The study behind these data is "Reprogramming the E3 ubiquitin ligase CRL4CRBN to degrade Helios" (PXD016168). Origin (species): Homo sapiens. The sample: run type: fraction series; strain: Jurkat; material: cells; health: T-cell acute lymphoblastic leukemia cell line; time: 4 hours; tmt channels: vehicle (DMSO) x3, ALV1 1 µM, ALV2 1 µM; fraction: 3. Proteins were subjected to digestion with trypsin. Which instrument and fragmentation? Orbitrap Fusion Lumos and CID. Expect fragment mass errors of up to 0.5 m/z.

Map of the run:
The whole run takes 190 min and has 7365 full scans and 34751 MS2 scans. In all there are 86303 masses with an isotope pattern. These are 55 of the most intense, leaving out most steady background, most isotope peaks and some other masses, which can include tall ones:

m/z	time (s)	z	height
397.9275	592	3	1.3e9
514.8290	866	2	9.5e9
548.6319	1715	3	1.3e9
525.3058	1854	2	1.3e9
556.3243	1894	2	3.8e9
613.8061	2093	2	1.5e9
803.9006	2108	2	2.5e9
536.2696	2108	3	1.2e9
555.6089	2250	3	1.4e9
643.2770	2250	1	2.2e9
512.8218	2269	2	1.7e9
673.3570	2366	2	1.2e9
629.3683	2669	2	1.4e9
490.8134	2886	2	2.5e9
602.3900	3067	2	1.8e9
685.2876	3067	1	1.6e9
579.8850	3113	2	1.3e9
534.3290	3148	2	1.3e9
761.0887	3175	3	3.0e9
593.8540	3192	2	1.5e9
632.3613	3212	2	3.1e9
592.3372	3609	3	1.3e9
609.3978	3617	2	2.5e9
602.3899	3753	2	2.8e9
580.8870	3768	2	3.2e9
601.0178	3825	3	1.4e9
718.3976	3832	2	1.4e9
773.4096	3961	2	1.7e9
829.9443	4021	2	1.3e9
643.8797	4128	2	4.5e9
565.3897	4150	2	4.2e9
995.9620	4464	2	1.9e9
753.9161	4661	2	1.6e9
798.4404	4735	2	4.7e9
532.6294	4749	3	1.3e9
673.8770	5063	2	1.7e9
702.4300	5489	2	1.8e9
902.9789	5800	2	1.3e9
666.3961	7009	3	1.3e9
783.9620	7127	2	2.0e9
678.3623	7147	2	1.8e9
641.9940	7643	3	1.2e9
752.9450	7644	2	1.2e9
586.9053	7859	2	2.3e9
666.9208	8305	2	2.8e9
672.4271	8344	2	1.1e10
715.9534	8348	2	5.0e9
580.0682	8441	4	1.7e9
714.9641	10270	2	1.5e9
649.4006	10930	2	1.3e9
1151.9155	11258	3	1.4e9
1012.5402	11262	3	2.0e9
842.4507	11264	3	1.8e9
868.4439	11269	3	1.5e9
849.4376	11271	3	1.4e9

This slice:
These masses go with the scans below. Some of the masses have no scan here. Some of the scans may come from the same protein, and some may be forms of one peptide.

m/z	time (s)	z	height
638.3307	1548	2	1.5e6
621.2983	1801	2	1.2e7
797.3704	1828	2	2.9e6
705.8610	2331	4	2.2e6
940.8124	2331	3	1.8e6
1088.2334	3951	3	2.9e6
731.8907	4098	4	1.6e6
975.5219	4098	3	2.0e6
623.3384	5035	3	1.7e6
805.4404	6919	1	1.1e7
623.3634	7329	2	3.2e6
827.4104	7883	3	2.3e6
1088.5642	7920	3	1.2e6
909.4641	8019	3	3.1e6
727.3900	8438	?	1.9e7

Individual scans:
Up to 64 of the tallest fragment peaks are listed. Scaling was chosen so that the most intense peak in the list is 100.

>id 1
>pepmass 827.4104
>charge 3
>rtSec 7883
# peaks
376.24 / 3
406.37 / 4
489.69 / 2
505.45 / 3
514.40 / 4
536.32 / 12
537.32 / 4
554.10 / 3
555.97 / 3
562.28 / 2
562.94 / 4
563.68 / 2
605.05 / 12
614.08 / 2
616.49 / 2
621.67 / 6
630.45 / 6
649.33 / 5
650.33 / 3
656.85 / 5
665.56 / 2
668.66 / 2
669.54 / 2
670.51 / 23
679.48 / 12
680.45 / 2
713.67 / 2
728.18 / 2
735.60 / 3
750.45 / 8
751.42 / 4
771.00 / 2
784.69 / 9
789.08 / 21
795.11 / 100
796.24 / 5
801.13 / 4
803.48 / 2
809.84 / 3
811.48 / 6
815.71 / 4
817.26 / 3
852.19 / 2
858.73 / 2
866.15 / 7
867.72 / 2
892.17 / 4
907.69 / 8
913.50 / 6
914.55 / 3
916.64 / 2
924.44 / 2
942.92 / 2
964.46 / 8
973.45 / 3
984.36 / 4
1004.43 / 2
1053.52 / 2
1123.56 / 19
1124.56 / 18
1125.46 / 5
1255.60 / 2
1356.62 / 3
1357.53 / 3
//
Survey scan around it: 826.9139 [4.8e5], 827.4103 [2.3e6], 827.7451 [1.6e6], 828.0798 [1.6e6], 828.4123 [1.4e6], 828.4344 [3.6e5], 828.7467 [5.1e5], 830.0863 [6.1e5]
Assignment: [TMT6plex]-RQPS[Phospho]MSETMPLYTLC[Carbamidomethyl]K[TMT6plex], 0.75 or [TMT6plex]-RQPSMS[Phospho]ETMPLYTLC[Carbamidomethyl]K[TMT6plex], 0.10
The fragments leave the site open.
Fragment assignments for the leading candidate:
y1	376.24
b5-H3PO4(2+)	406.37
y2	536.32
y2 M+1	537.32
y7(2+)	562.28
b8-H2O(2+)	605.05
b9-H3PO4(2+)	630.45
y3	649.33
b9-H2O(2+)	670.51
b9(2+)	679.48
b4-H3PO4	680.45
b11-H3PO4(2+)	735.60
y4	750.45
y4 M+1	751.42
b11(2+)	784.69
precursor-H3PO4(3+)	795.11
b5-H3PO4	811.48
b13-H3PO4(2+)	867.72
b13-H2O(2+)	907.69
y5	913.50
y5 M+1	914.55
b13(2+)	916.64
b14-H3PO4(2+)	924.44
y7	1123.56
b10-H3PO4	1356.62

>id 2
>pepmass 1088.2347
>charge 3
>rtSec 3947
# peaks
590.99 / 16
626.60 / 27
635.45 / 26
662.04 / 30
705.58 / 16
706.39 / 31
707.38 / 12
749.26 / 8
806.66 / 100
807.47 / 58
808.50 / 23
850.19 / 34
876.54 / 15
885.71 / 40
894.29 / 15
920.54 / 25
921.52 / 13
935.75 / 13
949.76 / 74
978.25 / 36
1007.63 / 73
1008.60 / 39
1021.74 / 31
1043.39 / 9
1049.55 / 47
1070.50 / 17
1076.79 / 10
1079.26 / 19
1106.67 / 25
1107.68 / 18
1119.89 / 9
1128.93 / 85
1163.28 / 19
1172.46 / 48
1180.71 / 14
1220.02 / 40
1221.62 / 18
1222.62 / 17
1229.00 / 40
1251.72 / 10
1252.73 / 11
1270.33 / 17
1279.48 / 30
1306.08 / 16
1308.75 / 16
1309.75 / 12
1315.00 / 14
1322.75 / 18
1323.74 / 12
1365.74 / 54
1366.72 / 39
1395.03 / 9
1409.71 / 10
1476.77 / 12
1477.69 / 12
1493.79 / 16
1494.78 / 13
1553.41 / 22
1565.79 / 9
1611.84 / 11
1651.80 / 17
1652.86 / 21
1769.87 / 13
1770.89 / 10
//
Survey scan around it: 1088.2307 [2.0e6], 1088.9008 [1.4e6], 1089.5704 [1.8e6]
Assignment: [TMT6plex]-K[TMT6plex]GGSYTQAASSDSAQGSDVSLTAC[Carbamidomethyl]K[TMT6plex]V, 0.99
Fragment assignments:
b7(2+)	590.99
b8(2+)	626.60
y3	635.45
b9(2+)	662.04
b10(2+)	705.58
y4	706.39
y4 M+1	707.38
b12(2+)	806.66
y5	807.47
y5 M+1	808.50
b13(2+)	850.19
b14-H2O(2+)	876.54
b14(2+)	885.71
y6	920.54
y6 M+1	921.52
b15(2+)	949.76
b16(2+)	978.25
y7	1007.63
y7 M+1	1008.60
b17(2+)	1021.74
b25(3+)	1049.55
b18-NH3(2+) or b18-H2O(2+)	1070.50
b18(2+)	1079.26
y8	1106.67
y8 M+1	1107.68
b19(2+)	1128.93
b20-H2O(2+)	1163.28
b20(2+)	1172.46
b7	1180.71
y9	1221.62
y9 M+1	1222.62
b21(2+)	1229.00
b8	1251.72
b22-H2O(2+)	1270.33
b22(2+)	1279.48
y10	1308.75
y10 M+1	1309.75
b23(2+)	1315.00
b9	1322.75
b9 M+1	1323.74
y11	1365.74
y11 M+1	1366.72
b24(2+)	1395.03
b10	1409.71
y12-NH3	1476.77
y12-NH3 M+1	1477.69
y12	1493.79
y12 M+1	1494.78
b12	1611.84
y14	1651.80
y14 M+1	1652.86
b14	1769.87
b14 M+1	1770.89

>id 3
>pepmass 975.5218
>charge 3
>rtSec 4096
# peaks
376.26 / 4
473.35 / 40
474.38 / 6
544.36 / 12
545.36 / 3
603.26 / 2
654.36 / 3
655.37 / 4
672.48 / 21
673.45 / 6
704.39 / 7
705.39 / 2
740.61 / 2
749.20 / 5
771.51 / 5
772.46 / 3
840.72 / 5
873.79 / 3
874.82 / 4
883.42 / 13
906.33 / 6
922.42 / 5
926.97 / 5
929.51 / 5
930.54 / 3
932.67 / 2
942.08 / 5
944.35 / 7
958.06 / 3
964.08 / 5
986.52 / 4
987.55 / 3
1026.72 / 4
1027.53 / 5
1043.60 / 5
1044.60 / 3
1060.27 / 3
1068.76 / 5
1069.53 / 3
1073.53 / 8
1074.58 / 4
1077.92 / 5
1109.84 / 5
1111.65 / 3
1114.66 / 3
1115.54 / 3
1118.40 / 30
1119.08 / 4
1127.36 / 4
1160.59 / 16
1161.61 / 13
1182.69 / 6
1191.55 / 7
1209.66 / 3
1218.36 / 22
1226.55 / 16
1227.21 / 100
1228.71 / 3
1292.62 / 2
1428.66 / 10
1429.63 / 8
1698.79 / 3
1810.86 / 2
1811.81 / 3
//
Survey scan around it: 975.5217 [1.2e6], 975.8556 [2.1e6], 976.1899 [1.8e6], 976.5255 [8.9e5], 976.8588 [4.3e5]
Assignment: [TMT6plex]-GTSQTPNASSPGNPTALANGTVQAPK[TMT6plex], 0.99
Fragment assignments:
y1	376.26
y2	473.35
y2 M+1	474.38
y3	544.36
y3 M+1	545.36
b4	603.26
y4-NH3	655.37
y4	672.48
y4 M+1	673.45
b5	704.39
b5 M+1	705.39
y5	771.51
y5 M+1	772.46
y16(2+)	883.42
y7	929.51
y7 M+1	930.54
b18-H2O(2+)	932.67
b8	986.52
b8 M+1	987.55
y8	1043.60
y8 M+1	1044.60
b9	1073.53
b9 M+1	1074.58
y9	1114.66
b22-H2O(2+)	1118.40
b10	1160.59
y10-H2O	1209.66
b24(2+)	1226.55
b13	1428.66
b13 M+1	1429.63
b17	1810.86
b17 M+1	1811.81

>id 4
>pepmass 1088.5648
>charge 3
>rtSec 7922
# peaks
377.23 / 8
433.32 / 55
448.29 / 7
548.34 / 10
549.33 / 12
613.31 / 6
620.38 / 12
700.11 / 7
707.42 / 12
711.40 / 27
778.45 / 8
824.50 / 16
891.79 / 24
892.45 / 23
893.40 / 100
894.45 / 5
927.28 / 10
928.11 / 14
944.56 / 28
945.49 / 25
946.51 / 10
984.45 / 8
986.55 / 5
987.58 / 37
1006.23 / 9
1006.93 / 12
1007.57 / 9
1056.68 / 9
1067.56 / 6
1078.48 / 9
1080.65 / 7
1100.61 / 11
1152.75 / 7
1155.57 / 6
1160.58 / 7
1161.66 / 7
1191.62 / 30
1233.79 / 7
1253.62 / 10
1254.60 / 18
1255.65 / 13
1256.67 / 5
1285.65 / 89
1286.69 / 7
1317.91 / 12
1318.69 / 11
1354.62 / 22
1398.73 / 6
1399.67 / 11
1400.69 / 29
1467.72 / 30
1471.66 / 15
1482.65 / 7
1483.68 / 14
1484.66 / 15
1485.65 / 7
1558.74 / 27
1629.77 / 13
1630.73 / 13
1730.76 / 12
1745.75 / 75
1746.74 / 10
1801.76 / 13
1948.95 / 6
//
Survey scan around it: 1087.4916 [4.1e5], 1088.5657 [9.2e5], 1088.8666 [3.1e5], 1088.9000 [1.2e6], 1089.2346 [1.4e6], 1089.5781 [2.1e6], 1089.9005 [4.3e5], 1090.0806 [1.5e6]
Assignment: no confident match

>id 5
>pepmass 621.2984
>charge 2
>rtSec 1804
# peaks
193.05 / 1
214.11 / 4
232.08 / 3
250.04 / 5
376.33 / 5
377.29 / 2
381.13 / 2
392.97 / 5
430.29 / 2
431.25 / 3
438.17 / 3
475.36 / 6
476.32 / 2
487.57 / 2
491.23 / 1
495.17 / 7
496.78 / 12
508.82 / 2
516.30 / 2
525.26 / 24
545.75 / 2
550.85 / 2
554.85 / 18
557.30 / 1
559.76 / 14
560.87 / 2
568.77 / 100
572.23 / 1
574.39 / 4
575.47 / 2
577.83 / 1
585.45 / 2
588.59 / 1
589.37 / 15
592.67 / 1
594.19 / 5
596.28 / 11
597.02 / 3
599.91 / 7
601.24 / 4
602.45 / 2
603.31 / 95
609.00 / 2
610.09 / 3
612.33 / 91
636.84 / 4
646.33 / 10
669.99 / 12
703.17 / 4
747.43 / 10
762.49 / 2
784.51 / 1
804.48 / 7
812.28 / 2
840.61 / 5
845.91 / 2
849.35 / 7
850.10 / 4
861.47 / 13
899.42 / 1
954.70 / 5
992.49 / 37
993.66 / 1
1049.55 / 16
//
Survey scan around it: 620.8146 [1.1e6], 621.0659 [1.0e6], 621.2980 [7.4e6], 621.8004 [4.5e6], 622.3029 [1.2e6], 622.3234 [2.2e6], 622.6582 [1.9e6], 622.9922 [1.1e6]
Assignment: [TMT6plex]-LSSETGGMGSS, 0.99
Fragment assignments:
y3-H2O	232.08
y3	250.04
y4	381.13
b2	430.29
y5	438.17
y6	495.17
y7	596.28
precursor-H2O(2+)	612.33
b4	646.33
b5	747.43
b6	804.48
b7	861.47
b8	992.49
b8 M+1	993.66
b9	1049.55

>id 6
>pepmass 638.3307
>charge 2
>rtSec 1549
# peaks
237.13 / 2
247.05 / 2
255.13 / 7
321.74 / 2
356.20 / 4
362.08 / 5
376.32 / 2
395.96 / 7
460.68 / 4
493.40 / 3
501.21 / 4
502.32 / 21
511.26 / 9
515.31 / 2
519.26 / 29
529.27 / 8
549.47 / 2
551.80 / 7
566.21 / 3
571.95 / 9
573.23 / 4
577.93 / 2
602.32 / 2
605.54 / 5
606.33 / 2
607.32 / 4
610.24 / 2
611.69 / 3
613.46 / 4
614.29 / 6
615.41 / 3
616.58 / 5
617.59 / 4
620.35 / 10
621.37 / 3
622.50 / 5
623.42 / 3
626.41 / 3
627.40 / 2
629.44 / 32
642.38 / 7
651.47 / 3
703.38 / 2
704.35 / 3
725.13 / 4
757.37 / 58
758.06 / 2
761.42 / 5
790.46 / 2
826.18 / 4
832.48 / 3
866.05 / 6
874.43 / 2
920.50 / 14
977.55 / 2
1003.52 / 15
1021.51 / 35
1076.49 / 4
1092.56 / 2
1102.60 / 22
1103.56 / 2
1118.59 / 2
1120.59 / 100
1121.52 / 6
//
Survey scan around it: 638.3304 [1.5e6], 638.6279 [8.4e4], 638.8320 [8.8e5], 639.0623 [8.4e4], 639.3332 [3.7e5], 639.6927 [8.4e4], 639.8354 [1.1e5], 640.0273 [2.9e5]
Assignment: unidentified

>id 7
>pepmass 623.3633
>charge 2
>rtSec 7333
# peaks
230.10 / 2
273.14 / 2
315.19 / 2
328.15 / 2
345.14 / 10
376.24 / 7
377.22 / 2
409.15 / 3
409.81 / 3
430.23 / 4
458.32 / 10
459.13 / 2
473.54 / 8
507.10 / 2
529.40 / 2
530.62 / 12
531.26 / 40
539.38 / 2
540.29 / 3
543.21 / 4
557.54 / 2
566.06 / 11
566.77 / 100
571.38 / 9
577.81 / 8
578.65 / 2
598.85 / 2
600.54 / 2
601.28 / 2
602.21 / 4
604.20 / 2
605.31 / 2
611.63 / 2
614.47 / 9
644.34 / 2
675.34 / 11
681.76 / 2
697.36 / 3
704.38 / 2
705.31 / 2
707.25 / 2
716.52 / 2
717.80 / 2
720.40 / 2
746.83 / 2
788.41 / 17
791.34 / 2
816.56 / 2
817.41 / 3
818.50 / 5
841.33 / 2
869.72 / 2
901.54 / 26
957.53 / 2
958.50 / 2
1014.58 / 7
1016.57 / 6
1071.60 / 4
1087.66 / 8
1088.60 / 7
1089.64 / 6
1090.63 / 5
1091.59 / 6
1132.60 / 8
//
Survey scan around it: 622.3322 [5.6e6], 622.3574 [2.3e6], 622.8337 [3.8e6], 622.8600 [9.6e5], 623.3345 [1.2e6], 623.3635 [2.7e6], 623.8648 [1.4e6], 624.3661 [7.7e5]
Assignment: [TMT6plex]-DLIGC[Carbamidomethyl]IIGR, 0.99
Fragment assignments:
y3 or b1	345.14
a2	430.23
b2 or y4	458.32
b3	571.38
precursor-H2O(2+)	614.47
y6	675.34
y7 or b5	788.41
y8 or b6	901.54
b7	1014.58
b8	1071.60

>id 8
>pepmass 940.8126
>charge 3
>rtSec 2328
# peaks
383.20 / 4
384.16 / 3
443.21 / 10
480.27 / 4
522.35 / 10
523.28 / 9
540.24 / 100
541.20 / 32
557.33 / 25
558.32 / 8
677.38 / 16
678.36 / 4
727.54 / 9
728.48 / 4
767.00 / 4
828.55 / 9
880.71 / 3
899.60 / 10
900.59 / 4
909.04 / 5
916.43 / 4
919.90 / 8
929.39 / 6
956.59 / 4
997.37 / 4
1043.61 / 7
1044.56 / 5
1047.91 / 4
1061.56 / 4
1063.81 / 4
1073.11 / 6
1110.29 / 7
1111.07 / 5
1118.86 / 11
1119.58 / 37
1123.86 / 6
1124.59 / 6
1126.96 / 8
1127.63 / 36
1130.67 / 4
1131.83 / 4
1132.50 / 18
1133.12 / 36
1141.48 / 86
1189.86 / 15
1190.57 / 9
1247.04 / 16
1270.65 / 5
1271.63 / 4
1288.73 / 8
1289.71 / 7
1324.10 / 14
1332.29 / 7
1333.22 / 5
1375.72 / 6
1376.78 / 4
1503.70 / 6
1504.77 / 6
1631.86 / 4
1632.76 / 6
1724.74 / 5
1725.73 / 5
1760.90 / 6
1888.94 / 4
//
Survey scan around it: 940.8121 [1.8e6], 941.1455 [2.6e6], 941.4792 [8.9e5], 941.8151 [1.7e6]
Assignment: [TMT6plex]-VLDGLTAGSSSASQQQQQQHPPGNR, 0.99
Fragment assignments:
y4	443.21
y5-H2O or b9(2+)	522.35
y5	540.24
y5 M+1	541.20
b3	557.33
b3 M+1	558.32
y6	677.38
y6 M+1	678.36
b5	727.54
b5 M+1	728.48
y13(2+)	767.00
b6	828.55
b7	899.60
b7 M+1	900.59
y8-NH3	916.43
b8	956.59
b9	1043.61
y9	1061.56
b10	1130.67
b20(2+)	1141.48
b21(2+)	1189.86
y24(2+)	1247.04
b12-H2O	1270.65
b12-H2O M+1	1271.63
b12	1288.73
b12 M+1	1289.71
b24(2+)	1324.10
b13	1375.72
b13 M+1	1376.78
b14	1503.70
b14 M+1	1504.77
b15	1631.86
y16-NH3	1760.90

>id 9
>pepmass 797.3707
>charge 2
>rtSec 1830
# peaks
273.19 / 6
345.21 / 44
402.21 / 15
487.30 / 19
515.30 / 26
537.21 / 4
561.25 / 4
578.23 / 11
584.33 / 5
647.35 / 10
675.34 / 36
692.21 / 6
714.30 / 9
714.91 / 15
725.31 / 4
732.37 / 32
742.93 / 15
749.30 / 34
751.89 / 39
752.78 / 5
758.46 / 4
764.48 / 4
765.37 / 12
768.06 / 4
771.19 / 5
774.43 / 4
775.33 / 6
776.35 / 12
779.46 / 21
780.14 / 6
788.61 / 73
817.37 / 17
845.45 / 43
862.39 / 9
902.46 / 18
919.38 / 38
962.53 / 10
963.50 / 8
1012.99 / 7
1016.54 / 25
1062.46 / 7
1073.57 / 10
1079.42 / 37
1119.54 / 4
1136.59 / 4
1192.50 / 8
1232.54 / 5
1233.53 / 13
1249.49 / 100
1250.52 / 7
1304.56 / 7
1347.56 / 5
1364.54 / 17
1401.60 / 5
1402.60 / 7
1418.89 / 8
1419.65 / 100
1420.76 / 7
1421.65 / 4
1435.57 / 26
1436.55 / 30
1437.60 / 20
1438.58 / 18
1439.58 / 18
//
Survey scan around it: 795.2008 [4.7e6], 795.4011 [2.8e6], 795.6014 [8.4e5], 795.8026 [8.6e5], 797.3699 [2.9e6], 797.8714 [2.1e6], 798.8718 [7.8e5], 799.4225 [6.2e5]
Assignment: [TMT6plex]-DGLC[Carbamidomethyl]GLGNGC[Carbamidomethyl]ADR, 0.99
Fragment assignments:
y2-NH3	273.19
b1	345.21
b2	402.21
a3	487.30
b3	515.30
y5-NH3	561.25
y5	578.23
a4	647.35
b4	675.34
y6	692.21
b5-H2O	714.30
b5	732.37
y7	749.30
precursor-H2O(2+)	788.61
b6	845.45
y8	862.39
b7	902.46
y9	919.38
b8	1016.54
y10-NH3	1062.46
b9	1073.57
y10	1079.42
y11	1192.50
y12-NH3	1232.54
b10	1233.53
y12	1249.49
y12 M+1	1250.52
b11	1304.56
b12-H2O	1401.60
b12-NH3	1402.60
b12	1419.65
b12 M+1	1420.76

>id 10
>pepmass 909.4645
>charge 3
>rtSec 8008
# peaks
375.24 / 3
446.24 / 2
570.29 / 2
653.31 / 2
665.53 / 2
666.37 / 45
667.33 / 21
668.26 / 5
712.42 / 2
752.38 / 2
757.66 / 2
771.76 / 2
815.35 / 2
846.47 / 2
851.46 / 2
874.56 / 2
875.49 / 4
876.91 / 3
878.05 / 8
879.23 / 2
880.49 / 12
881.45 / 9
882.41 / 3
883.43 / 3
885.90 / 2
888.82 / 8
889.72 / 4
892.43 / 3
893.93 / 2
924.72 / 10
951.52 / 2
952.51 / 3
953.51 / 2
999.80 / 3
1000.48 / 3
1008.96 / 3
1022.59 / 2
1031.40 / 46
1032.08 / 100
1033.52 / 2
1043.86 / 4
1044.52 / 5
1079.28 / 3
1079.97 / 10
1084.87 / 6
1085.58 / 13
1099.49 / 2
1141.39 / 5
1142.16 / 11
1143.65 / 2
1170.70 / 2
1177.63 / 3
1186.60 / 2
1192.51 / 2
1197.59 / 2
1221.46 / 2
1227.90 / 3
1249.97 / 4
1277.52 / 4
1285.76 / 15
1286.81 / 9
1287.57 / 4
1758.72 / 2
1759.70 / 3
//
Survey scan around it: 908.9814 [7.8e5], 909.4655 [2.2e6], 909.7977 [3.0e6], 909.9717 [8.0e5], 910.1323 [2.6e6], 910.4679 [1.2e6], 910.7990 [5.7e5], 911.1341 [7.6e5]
Assignment: [TMT6plex]-GTYDFRPFPAC[Carbamidomethyl]SFAPAAAPQAVR, 0.90
Fragment assignments:
y5	570.29
b4	666.37
b4 M+1	667.33
y7	712.42
y9	880.49
b13(2+)	888.82
b6-NH3	952.51
b6-NH3 M+1	953.51
y19(2+)	1031.40
b18(2+)	1079.28
y20-H2O(2+) or y20-NH3(2+)	1079.97

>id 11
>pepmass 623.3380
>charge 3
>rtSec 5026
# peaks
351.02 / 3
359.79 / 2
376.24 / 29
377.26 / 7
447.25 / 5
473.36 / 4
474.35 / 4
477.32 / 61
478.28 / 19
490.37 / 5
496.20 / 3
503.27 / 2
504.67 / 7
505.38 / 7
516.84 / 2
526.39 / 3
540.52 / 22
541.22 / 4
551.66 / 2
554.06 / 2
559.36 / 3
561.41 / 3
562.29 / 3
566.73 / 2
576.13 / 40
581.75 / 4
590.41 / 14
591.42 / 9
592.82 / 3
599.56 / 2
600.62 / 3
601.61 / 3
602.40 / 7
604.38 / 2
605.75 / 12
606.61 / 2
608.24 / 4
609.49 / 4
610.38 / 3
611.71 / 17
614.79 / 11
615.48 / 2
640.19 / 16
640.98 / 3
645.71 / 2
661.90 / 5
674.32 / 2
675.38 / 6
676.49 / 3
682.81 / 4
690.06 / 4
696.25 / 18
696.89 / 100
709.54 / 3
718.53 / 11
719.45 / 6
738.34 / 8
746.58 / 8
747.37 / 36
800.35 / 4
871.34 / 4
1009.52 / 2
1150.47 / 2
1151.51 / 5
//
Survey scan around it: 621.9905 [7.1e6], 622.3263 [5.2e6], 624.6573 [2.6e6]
Assignment: [TMT6plex]-SWTAADM[Oxidation]AAQITK[TMT6plex], 0.99
Fragment assignments:
y1	376.24
y1 M+1	377.26
y2	477.32
y2 M+1	478.28
b2	503.27
b8(2+)	540.52
b9(2+)	576.13
y3	590.41
b3	604.38
b10(2+)	640.19
b4	675.38
b11(2+)	696.25
y4	718.53
y4 M+1	719.45
b12-H2O(2+) or b12-NH3(2+)	738.34
b5 or b12(2+)	746.58
b9	1150.47

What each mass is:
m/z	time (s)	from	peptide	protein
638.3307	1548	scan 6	no label	-
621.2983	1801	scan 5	[TMT6plex]-LSSETGGMGSS	PCBP2
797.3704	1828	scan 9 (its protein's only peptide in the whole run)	[TMT6plex]-DGLC[Carbamidomethyl]GLGNGC[Carbamidomethyl]ADR	CTDP1 (rests on one peptide)
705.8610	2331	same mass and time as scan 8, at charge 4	[TMT6plex]-VLDGLTAGSSSASQQQQQQHPPGNR	STXBP5
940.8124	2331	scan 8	[TMT6plex]-VLDGLTAGSSSASQQQQQQHPPGNR	STXBP5
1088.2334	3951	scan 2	[TMT6plex]-K[TMT6plex]GGSYTQAASSDSAQGSDVSLTAC[Carbamidomethyl]K[TMT6plex]V	HLA-A
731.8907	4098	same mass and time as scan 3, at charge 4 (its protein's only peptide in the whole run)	[TMT6plex]-GTSQTPNASSPGNPTALANGTVQAPK[TMT6plex]	LPCAT4 (rests on one peptide)
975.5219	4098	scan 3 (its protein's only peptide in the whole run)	[TMT6plex]-GTSQTPNASSPGNPTALANGTVQAPK[TMT6plex]	LPCAT4 (rests on one peptide)
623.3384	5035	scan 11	[TMT6plex]-SWTAADM[Oxidation]AAQITK[TMT6plex]	HLA-A (or a close relative)
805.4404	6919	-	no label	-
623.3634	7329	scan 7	[TMT6plex]-DLIGC[Carbamidomethyl]IIGR	PCBP2 (or a close relative)
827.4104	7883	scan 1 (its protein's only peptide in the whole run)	[TMT6plex]-RQPS[Phospho]MSETMPLYTLC[Carbamidomethyl]K[TMT6plex] (site uncertain)	CTDP1 (rests on one peptide)
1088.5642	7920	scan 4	no label	-
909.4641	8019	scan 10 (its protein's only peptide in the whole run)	[TMT6plex]-GTYDFRPFPAC[Carbamidomethyl]SFAPAAAPQAVR	ADAT3 (rests on one peptide)
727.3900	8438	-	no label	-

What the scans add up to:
- Scans 1 and 9: 2 peptides of RNA polymerase II subunit A C-terminal domain phosphatase (CTDP1, Q9Y5B0). These scans cover residues 539-551 and 836-851 of its 961 residues.
- Scans 2 and 11: 2 peptides of HLA class I histocompatibility antigen, A alpha chain (HLA-A, P04439). These scans cover residues 156-168 and 340-365 of its 365 residues. 1 of the peptides could also come from a close relative.
- Scans 5 and 7: 2 peptides of Poly(rC)-binding protein 2 (PCBP2, Q15366). These scans cover residues 297-305 and 355-365 of its 365 residues. 1 of the peptides could also come from a close relative.